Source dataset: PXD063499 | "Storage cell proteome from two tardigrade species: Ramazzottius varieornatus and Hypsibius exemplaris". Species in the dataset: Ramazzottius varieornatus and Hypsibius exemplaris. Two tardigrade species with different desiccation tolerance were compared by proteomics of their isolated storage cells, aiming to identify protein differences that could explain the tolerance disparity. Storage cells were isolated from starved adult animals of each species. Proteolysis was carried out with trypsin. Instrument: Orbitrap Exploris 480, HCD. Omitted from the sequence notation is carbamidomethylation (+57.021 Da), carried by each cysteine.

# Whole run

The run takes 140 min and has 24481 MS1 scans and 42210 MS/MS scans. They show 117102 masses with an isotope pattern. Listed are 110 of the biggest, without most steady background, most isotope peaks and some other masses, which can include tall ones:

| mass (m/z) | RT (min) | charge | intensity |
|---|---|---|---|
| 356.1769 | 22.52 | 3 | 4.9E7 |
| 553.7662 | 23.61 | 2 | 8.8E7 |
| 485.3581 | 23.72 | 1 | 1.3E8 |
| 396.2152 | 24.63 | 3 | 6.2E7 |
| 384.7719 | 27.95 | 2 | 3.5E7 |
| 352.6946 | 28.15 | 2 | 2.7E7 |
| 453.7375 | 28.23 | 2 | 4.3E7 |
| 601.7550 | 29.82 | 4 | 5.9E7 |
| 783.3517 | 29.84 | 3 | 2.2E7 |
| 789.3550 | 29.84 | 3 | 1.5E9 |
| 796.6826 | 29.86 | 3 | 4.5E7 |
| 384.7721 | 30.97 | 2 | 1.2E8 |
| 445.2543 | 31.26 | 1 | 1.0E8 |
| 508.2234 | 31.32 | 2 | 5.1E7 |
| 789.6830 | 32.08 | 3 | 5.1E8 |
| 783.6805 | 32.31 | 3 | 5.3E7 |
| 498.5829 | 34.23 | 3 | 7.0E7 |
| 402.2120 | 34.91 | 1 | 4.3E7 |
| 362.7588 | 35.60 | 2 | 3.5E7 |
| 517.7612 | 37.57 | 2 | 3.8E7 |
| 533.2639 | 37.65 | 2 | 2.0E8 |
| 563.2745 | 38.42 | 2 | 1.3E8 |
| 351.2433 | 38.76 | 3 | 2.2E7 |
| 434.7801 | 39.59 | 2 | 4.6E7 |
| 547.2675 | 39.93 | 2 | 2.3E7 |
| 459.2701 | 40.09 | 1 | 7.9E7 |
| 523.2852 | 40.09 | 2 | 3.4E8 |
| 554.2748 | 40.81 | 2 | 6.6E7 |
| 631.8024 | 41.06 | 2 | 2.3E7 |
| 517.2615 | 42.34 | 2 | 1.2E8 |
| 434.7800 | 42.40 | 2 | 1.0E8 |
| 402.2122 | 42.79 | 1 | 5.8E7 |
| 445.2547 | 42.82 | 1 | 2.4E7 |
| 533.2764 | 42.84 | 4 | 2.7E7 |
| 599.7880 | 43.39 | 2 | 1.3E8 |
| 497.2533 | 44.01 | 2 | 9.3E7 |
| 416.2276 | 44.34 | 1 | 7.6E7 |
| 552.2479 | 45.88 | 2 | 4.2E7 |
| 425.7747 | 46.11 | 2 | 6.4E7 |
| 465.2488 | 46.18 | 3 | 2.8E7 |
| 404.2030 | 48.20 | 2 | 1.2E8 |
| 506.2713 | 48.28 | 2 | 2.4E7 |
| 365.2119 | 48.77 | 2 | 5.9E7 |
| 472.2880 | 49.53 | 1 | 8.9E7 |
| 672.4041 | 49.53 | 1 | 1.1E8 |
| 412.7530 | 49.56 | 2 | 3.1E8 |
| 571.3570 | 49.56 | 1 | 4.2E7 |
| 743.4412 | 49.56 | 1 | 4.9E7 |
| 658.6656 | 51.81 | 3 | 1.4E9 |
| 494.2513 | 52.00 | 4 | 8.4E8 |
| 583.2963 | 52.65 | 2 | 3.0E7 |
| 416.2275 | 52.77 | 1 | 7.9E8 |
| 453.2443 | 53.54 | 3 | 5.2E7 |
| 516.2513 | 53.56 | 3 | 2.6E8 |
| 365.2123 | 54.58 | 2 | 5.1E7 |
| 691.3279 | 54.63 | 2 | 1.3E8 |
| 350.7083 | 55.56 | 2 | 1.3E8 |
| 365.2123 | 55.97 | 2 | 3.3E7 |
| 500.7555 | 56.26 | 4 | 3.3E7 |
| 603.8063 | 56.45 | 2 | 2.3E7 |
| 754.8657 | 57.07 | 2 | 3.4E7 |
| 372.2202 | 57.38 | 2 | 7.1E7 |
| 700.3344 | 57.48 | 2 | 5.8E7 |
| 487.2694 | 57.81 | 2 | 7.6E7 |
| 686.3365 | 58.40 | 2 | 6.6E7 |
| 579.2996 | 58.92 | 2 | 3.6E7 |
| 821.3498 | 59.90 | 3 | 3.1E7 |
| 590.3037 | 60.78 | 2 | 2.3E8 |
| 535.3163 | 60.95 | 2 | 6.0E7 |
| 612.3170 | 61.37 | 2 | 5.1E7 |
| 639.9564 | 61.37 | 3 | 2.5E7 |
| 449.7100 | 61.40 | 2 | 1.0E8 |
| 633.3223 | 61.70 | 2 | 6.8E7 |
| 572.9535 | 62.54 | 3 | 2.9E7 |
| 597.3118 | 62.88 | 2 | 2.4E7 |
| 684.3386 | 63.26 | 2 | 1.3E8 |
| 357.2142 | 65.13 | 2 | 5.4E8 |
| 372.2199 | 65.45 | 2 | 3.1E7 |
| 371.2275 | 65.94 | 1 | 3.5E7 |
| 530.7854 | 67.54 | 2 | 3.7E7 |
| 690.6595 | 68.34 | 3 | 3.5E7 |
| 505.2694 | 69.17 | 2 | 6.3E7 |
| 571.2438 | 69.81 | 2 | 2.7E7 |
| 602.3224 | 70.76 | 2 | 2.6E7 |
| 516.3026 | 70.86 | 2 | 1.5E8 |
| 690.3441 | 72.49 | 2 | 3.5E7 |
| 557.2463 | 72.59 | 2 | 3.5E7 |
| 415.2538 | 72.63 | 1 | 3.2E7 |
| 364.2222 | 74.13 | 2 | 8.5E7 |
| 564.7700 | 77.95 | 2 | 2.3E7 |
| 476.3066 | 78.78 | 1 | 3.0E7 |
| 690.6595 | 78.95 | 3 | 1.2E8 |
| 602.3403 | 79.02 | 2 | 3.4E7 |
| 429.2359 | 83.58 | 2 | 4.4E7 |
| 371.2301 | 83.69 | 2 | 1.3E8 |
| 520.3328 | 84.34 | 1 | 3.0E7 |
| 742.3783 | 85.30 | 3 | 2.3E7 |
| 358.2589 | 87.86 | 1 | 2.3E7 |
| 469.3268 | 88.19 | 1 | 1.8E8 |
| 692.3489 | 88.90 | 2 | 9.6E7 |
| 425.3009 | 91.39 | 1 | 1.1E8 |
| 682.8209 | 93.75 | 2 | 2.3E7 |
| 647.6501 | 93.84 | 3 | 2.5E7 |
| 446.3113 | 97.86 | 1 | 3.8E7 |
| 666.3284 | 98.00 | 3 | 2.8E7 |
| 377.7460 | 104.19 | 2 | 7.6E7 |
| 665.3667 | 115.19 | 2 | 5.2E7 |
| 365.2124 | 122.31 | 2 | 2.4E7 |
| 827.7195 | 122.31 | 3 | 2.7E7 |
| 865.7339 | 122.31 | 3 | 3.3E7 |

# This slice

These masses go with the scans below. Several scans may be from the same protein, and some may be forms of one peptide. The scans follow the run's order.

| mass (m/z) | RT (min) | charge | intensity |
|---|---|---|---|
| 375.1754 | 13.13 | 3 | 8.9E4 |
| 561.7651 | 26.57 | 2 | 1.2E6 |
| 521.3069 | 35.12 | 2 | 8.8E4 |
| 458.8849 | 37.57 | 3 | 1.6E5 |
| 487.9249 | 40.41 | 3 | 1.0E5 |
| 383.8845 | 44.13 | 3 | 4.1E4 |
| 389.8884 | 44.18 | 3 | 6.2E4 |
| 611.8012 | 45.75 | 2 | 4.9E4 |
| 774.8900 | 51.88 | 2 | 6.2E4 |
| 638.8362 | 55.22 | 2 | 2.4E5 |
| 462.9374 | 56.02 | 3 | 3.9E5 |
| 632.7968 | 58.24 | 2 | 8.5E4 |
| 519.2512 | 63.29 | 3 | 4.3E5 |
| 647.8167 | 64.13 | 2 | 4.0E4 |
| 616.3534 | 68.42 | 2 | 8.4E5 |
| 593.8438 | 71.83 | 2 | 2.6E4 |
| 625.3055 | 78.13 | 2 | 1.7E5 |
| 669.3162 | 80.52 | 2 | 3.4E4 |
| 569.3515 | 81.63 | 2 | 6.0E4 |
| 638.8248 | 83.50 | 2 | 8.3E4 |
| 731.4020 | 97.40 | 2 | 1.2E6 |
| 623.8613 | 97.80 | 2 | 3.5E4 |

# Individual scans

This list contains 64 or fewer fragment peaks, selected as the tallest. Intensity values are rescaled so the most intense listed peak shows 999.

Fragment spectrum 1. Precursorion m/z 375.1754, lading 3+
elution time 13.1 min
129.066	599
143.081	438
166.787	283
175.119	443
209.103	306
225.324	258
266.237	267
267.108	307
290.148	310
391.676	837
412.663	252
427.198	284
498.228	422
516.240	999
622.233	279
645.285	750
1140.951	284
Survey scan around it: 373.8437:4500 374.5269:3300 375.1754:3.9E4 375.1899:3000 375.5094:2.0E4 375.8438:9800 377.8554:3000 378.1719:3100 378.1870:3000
Matches:
- GAAAAHEPEDR (0.99)
Peaks accounted for: 175.12 y(1); 290.15 y(2); 516.24 y(4); 645.29 y(5); 391.68 y(6)^2+; 427.20 y(7)^2+; 498.23 y(9)^2+; 129.07 b(2); 143.08 int AA; 209.10 int AH; 267.11 int HE

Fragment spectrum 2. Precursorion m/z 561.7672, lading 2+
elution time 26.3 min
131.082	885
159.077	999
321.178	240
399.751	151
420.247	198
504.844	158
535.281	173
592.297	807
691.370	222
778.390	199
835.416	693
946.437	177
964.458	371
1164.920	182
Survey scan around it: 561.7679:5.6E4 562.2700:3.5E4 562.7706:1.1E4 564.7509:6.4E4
Matches:
- SAEGSVGDVSSK (0.99)
Peaks accounted for: 321.18 y(3); 420.25 y(4); 535.28 y(5); 592.30 y(6); 691.37 y(7); 778.39 y(8); 835.42 y(9); 964.46 y(10); 159.08 b(2); 946.44 y(10)-H2O; 131.08 a(2)

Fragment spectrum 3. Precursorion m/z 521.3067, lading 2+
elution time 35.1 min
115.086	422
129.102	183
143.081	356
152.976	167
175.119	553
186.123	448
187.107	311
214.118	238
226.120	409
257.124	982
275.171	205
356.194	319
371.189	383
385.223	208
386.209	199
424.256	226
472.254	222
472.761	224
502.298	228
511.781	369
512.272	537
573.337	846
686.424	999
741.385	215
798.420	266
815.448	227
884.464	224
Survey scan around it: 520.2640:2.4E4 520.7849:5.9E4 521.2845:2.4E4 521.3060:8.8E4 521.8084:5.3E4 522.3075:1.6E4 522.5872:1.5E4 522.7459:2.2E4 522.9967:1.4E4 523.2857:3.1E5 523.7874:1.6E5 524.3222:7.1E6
Matches:
- AANVIAVQQK (0.98)
Peaks accounted for: 275.17 y(2); 502.30 y(4); 573.34 y(5); 686.42 y(6); 143.08 b(2); 257.12 b(3); 356.19 b(4); 129.10 y(1)-H2O; 386.21 y(3)-NH3; 115.09 a(2); 186.12 int NV-CO; 214.12 int NV

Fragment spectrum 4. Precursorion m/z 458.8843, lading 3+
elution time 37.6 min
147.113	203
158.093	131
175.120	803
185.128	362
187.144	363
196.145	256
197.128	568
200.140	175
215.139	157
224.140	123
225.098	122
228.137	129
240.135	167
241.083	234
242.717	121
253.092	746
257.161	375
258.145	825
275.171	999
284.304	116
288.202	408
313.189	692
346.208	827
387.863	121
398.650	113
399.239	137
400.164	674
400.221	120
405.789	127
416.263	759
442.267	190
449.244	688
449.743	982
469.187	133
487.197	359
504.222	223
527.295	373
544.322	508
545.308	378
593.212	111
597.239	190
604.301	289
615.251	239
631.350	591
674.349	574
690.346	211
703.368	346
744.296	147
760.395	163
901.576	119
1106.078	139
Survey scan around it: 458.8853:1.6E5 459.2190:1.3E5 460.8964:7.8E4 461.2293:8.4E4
Matches:
- DHFSQESQQLR (0.99)
Peaks accounted for: 175.12 y(1); 288.20 y(2); 416.26 y(3); 544.32 y(4); 631.35 y(5); 760.40 y(6); 253.09 b(2); 400.16 b(3); 487.20 b(4); 615.25 b(5); 744.30 b(6); 158.09 y(1)-NH3; 399.24 y(3)-NH3; 527.30 y(4)-NH3; 469.19 b(4)-H2O; 597.24 b(5)-H2O; 225.10 a(2)

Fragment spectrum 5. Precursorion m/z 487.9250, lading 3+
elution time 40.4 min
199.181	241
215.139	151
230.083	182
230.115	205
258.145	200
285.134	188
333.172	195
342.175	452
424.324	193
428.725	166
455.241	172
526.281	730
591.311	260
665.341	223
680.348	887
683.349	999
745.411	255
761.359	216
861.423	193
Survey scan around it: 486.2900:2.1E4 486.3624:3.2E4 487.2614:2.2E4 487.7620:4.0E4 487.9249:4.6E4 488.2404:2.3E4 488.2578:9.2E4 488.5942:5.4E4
Matches:
- HFGLAPGVPNSHTK (0.90)
Peaks accounted for: 683.35 y(6); 342.18 y(6)^2+; 285.13 b(2); 455.24 b(4); 526.28 b(5); 680.35 b(7); 665.34 y(6)-H2O; 333.17 y(6)-H2O^2+

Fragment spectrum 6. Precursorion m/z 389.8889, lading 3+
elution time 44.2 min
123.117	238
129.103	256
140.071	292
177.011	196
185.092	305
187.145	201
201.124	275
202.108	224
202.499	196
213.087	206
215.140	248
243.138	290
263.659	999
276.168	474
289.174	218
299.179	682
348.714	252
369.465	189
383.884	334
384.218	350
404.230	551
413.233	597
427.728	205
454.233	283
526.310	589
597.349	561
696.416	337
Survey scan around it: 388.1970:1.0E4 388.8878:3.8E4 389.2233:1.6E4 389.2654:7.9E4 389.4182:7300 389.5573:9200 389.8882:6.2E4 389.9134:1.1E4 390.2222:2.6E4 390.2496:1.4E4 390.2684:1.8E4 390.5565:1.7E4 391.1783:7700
Matches:
- QTIEVAHLTR (0.99)
Peaks accounted for: 276.17 y(2); 526.31 y(4); 263.66 y(4)^2+; 597.35 y(5); 299.18 y(5)^2+; 696.42 y(6); 348.71 y(6)^2+; 413.23 y(7)^2+; 404.23 y(7)-H2O^2+; 213.09 b(2)-NH3; 454.23 b(4)-H2O; 383.88 precursor-H2O^3+; 384.22 precursor-NH3^3+; 187.15 int TI-CO; 215.14 int TI

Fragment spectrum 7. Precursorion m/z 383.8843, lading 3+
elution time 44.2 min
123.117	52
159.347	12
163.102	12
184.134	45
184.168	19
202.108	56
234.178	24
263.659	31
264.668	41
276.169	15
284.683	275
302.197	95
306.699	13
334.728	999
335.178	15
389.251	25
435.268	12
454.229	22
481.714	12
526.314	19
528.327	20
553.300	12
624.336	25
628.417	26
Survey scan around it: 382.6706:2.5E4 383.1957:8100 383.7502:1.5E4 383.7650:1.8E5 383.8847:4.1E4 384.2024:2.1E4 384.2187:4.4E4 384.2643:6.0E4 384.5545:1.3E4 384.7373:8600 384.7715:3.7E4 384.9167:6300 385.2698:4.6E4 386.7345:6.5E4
Matches:
- QT[-18.0106]IEVAHLTR (0.25)
- QTIE[-18.0106]VAHLTR (0.10)
- none of these (0.65)
Fragments explained for the leading candidate: 276.17 y(2); 389.25 y(3); 526.31 y(4); 263.66 y(4)^2+; 454.23 b(4); 553.30 b(5); 624.34 b(6)

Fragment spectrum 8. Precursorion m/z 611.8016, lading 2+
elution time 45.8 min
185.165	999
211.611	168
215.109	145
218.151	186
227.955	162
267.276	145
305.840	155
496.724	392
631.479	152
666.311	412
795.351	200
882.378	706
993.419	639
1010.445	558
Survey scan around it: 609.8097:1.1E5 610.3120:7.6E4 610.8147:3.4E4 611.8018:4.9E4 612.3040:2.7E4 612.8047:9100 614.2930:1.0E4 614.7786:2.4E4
Matches:
- LVQSEGFDEAK (0.99)
Peaks accounted for: 218.15 y(2); 666.31 y(6); 795.35 y(7); 882.38 y(8); 1010.45 y(9); 993.42 y(9)-NH3; 496.72 y(9)-H2O^2+; 185.17 a(2)

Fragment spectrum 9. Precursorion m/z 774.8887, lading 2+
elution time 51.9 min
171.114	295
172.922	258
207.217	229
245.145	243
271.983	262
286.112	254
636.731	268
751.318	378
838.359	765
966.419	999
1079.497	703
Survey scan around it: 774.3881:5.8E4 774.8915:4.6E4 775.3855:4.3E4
Matches:
- VAANLLQSSGSESER picked at isotope +1 (0.90)
Peaks accounted for: 751.32 y(7); 838.36 y(8); 966.42 y(9); 1079.50 y(10); 171.11 b(2)

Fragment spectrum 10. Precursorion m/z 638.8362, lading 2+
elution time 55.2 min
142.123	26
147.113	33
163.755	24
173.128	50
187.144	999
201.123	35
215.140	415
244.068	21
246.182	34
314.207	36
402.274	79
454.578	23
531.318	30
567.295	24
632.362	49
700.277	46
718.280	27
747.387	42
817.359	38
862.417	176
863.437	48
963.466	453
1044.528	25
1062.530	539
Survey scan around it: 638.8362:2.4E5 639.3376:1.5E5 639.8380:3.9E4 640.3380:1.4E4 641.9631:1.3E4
Matches:
- TIVTDDTEGVVK (0.99)
Peaks accounted for: 147.11 y(1); 246.18 y(2); 402.27 y(4); 531.32 y(5); 632.36 y(6); 747.39 y(7); 862.42 y(8); 963.47 y(9); 1062.53 y(10); 215.14 b(2); 314.21 b(3); 1044.53 y(10)-H2O; 187.14 a(2); 173.13 int VT-CO; 201.12 int VT

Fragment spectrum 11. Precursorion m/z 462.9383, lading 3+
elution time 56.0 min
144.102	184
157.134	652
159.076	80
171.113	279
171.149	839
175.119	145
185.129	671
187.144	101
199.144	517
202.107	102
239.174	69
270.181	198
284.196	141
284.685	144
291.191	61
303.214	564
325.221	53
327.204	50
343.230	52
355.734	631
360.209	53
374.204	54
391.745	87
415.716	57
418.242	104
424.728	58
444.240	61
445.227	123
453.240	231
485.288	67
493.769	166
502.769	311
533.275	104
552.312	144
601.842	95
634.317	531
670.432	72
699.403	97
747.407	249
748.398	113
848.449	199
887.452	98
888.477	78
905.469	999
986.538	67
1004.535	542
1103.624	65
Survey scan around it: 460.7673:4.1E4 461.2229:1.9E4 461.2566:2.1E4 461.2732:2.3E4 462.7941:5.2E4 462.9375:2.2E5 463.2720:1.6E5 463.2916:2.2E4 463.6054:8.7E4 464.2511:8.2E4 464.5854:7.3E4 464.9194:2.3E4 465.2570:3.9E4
Matches:
- IAVVVGTITDDKR (0.99)
Peaks accounted for: 175.12 y(1); 303.21 y(2); 418.24 y(3); 533.28 y(4); 634.32 y(5); 747.41 y(6); 374.20 y(6)^2+; 848.45 y(7); 424.73 y(7)^2+; 905.47 y(8); 453.24 y(8)^2+; 1004.54 y(9); 502.77 y(9)^2+; 552.31 y(10)^2+; 601.84 y(11)^2+; 185.13 b(2); 284.20 b(3); 887.45 y(8)-H2O; 444.24 y(8)-H2O^2+; 986.54 y(9)-H2O; 493.77 y(9)-H2O^2+; 157.13 a(2); 159.08 int GT; 171.11 int AV; 171.15 int VV-CO; 199.14 int VV; 270.18 int AVV

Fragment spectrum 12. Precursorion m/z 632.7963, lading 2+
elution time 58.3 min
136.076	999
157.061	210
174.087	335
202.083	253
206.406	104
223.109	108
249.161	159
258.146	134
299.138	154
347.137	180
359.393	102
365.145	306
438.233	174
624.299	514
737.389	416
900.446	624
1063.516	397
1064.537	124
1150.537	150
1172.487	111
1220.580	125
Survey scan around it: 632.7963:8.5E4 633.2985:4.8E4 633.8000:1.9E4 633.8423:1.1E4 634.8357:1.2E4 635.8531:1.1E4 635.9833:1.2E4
Matches:
- NSYYLGEYQK (0.99)
Peaks accounted for: 438.23 y(3); 624.30 y(5); 737.39 y(6); 900.45 y(7); 1063.52 y(8); 1150.54 y(9); 202.08 b(2); 365.15 b(3); 258.15 y(2)-NH3; 347.14 b(3)-H2O; 174.09 a(2); 136.08 imm. Y

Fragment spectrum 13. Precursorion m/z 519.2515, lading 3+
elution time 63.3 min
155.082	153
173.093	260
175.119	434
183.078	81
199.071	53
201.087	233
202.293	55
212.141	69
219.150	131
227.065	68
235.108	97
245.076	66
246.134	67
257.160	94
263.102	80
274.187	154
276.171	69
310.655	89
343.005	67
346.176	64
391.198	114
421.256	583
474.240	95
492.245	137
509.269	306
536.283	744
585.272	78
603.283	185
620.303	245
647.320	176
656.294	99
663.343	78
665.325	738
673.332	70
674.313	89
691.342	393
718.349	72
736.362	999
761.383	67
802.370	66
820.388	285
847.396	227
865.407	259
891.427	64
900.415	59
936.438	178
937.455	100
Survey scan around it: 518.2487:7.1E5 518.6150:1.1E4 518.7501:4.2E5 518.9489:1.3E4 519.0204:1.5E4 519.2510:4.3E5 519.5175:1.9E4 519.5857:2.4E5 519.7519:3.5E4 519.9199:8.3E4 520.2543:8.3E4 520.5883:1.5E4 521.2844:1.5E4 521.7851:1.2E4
Matches:
- KFDTQAEAEDFVR (0.99)
Peaks accounted for: 175.12 y(1); 274.19 y(2); 421.26 y(3); 536.28 y(4); 665.33 y(5); 736.36 y(6); 865.41 y(7); 936.44 y(8); 276.17 b(2); 391.20 b(3); 492.25 b(4); 620.30 b(5); 310.66 b(5)^2+; 691.34 b(6); 346.18 b(6)^2+; 820.39 b(7); 891.43 b(8); 257.16 y(2)-NH3; 647.32 y(5)-H2O; 718.35 y(6)-H2O; 847.40 y(7)-H2O; 474.24 b(4)-H2O; 603.28 b(5)-NH3; 673.33 b(6)-H2O; 674.31 b(6)-NH3; 802.37 b(7)-H2O; 663.34 a(6); 173.09 int AE-CO; 183.08 int AE-H2O; 201.09 int AE; 227.07 int ED-H2O; 235.11 int FD-CO; 245.08 int ED; 263.10 int FD

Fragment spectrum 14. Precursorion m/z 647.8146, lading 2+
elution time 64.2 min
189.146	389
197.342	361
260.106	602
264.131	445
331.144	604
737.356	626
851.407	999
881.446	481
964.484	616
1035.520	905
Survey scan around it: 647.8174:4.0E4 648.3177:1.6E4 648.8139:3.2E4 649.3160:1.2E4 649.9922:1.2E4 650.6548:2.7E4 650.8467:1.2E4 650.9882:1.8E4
Matches:
- VCALNFTENAR (0.90)
Peaks accounted for: 737.36 y(6); 851.41 y(7); 964.48 y(8); 1035.52 y(9); 260.11 b(2); 331.14 b(3)

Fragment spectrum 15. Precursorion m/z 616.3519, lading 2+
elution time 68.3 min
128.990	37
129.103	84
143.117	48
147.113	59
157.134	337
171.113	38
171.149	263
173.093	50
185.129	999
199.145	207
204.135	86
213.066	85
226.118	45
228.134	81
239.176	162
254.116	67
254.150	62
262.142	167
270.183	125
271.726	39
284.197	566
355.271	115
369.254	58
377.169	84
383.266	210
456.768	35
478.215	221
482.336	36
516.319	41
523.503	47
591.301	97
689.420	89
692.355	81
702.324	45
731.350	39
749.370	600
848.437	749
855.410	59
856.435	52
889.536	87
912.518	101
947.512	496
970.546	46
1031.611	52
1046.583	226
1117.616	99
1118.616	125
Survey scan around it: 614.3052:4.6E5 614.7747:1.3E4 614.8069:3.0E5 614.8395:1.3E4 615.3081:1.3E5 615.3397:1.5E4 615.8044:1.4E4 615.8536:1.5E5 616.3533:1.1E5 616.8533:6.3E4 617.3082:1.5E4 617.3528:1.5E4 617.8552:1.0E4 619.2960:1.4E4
Matches:
- IAVVVGTITDDK picked at isotope +1 (0.99)
Peaks accounted for: 147.11 y(1); 262.14 y(2); 377.17 y(3); 478.22 y(4); 591.30 y(5); 692.36 y(6); 749.37 y(7); 848.44 y(8); 947.51 y(9); 1046.58 y(10); 1117.62 y(11); 185.13 b(2); 284.20 b(3); 383.27 b(4); 482.34 b(5); 129.10 y(1)-H2O; 731.35 y(7)-H2O; 157.13 a(2); 355.27 a(4); 143.12 int AV-CO; 171.11 int AV; 171.15 int VV-CO; 199.15 int VV; 270.18 int AVV; 369.25 int AVVV; 1118.62 y(11) M+1

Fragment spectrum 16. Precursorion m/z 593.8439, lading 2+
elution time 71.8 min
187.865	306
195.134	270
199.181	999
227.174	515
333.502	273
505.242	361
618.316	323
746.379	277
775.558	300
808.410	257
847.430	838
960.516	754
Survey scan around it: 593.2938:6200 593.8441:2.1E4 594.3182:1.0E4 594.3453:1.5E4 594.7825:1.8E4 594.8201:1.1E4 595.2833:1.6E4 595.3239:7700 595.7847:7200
Matches:
- LLITQLNTDR (0.99)
Peaks accounted for: 505.24 y(4); 618.32 y(5); 746.38 y(6); 847.43 y(7); 960.52 y(8); 227.17 b(2); 199.18 a(2)

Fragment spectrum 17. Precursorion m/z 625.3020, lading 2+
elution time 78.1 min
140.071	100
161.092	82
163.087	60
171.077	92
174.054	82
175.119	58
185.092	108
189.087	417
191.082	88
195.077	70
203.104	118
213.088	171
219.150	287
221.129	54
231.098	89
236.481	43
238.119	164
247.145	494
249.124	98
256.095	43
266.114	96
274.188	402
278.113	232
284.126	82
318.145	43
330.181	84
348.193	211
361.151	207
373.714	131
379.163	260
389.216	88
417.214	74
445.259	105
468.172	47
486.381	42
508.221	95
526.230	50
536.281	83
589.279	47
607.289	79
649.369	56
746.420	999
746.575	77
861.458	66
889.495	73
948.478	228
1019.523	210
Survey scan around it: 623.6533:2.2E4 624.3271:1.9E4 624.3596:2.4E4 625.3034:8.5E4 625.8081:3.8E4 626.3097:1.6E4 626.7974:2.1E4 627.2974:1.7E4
Matches:
- ETASDPLFDVR (0.90)
Peaks accounted for: 175.12 y(1); 274.19 y(2); 389.22 y(3); 536.28 y(4); 649.37 y(5); 746.42 y(6); 373.71 y(6)^2+; 861.46 y(7); 948.48 y(8); 1019.52 y(9); 231.10 b(2); 213.09 b(2)-H2O; 284.13 b(3)-H2O; 203.10 a(2)

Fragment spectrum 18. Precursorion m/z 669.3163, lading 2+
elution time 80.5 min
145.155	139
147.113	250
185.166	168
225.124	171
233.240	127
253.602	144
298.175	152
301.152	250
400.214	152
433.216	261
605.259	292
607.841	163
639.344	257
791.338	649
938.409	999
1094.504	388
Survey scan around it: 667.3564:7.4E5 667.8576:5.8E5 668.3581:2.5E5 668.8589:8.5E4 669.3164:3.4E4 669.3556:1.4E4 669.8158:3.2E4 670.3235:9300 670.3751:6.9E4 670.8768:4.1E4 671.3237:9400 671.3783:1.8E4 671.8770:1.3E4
Matches:
- SGVGVFWGDGSNR (0.99)
Peaks accounted for: 433.22 y(4); 605.26 y(6); 791.34 y(7); 938.41 y(8); 1094.50 y(10); 301.15 b(4); 400.21 b(5)

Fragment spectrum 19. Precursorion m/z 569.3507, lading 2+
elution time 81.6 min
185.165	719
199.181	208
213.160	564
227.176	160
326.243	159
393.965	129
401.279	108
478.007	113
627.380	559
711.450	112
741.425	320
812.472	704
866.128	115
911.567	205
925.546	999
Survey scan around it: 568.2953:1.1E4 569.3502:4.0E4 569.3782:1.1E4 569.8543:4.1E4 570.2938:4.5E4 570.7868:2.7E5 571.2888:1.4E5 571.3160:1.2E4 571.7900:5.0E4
Matches:
- LVIANPELLR (0.90)
Peaks accounted for: 627.38 y(5); 741.43 y(6); 925.55 y(8); 213.16 b(2); 326.24 b(3); 185.17 a(2); 199.18 int LL-CO; 227.18 int LL

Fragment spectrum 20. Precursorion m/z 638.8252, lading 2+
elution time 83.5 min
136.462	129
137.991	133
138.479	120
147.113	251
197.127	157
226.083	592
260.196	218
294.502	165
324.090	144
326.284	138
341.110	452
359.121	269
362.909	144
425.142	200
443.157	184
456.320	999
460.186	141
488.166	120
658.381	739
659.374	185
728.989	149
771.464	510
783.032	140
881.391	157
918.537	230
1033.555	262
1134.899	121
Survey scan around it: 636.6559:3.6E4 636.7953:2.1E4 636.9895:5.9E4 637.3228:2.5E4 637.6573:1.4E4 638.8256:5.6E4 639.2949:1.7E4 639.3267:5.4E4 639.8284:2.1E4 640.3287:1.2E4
Matches:
- ENDFLSDPVIK (0.99)
Peaks accounted for: 147.11 y(1); 260.20 y(2); 456.32 y(4); 658.38 y(6); 771.46 y(7); 918.54 y(8); 1033.56 y(9); 359.12 b(3); 226.08 b(2)-H2O; 341.11 b(3)-H2O; 197.13 int PV

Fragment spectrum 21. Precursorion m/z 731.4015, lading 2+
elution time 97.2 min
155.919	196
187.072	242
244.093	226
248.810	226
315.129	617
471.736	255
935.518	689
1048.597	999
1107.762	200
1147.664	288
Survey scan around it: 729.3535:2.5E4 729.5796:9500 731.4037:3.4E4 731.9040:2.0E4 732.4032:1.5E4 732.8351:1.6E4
Matches:
- AGGEVLTFDQLALK (0.60)
- none of these (0.40)
Peaks accounted for: 935.52 y(8); 1048.60 y(9); 1147.66 y(10); 315.13 b(4); 187.07 int GE; 244.09 int DQ

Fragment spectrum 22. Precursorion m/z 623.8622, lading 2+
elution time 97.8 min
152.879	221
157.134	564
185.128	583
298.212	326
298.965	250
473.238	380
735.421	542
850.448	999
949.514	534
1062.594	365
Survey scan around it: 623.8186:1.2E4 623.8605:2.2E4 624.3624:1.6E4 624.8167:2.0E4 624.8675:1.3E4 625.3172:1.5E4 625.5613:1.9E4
Matches:
- ALLVDGLNYIR (0.90)
Peaks accounted for: 735.42 y(6); 850.45 y(7); 949.51 y(8); 1062.59 y(9); 185.13 b(2); 298.21 b(3); 157.13 a(2)

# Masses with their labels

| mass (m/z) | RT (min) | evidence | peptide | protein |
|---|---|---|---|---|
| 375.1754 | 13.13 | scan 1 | GAAAAHEPEDR | Ribonuclease H (A0A9X6RKZ7) |
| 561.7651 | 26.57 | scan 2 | SAEGSVGDVSSK | Kinectin (A0A1W0X954) |
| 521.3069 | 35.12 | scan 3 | AANVIAVQQK | Kinectin (A0A1W0X954) |
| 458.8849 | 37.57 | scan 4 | DHFSQESQQLR | Kinectin (A0A1W0X954) |
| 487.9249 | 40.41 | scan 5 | HFGLAPGVPNSHTK | Large ribosomal subunit protein eL18 (A0A1W0W9C3) |
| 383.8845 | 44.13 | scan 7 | QT[-18.0106]IEVAHLTR (only a guess) | Kinectin (A0A1W0X954), if the peptide is right |
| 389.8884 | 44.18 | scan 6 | QTIEVAHLTR | Kinectin (A0A1W0X954) |
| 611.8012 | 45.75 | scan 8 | LVQSEGFDEAK | Kinectin (A0A1W0X954) |
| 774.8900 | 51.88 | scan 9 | VAANLLQSSGSESER picked at isotope +1 | Kinectin (A0A1W0X954) |
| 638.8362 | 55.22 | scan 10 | TIVTDDTEGVVK | Kinectin (A0A1W0X954) |
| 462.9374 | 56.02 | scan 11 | IAVVVGTITDDKR | Large ribosomal subunit protein eL18 (A0A1W0W9C3) |
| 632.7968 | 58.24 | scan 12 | NSYYLGEYQK | Coatomer subunit epsilon (A0A1W0WBB7) |
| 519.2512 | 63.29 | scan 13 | KFDTQAEAEDFVR | Ribonuclease H (A0A9X6RKZ7) |
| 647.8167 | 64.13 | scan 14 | VCALNFTENAR | Large ribosomal subunit protein eL18 (A0A1W0W9C3) |
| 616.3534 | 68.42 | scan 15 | IAVVVGTITDDK picked at isotope +1 | Large ribosomal subunit protein eL18 (A0A1W0W9C3) |
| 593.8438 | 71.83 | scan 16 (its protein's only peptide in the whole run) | LLITQLNTDR | Aminopeptidase (A0A1D1UYI1) (rests on one peptide) |
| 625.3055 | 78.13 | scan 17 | ETASDPLFDVR | Coatomer subunit epsilon (A0A1W0WBB7) |
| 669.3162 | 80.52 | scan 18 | SGVGVFWGDGSNR | Ribonuclease H (A0A9X6RKZ7) |
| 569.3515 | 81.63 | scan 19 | LVIANPELLR | Tropomodulin (A0A1W0XAW3) |
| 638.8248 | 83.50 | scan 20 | ENDFLSDPVIK | Kinectin (A0A1W0X954) |
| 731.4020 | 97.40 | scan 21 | AGGEVLTFDQLALK (uncertain) | Large ribosomal subunit protein eL18 (A0A1W0W9C3), if the peptide is right |
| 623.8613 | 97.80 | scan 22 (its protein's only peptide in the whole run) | ALLVDGLNYIR | Terpene cyclase/mutase family member (A0A1W0WNR5) (rests on one peptide) |

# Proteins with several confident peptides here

- Scans 1, 13 and 18: 3 peptides of Ribonuclease H (BV898_16291, A0A9X6RKZ7). These scans cover residues 35-47, 65-75 and 107-119 of its 220 residues.
- Scans 2, 3, 4, 6, 8, 9, 10 and 20: 8 peptides of Kinectin (BV898_02517, A0A1W0X954). These scans cover residues 78-89, 139-153, 167-177, 454-463, 472-493, 654-664 and 863-873 of its 1016 residues. Scan 7 may belong here too.
- Scans 5, 11, 14 and 15: 4 peptides of Large ribosomal subunit protein eL18 (BV898_13965, A0A1W0W9C3). These scans cover residues 79-91, 100-110 and 151-164 of its 188 residues. Scan 21 may belong here too.
- Scans 12 and 17: 2 peptides of Coatomer subunit epsilon (BV898_13253, A0A1W0WBB7). These scans cover residues 5-25 of its 311 residues.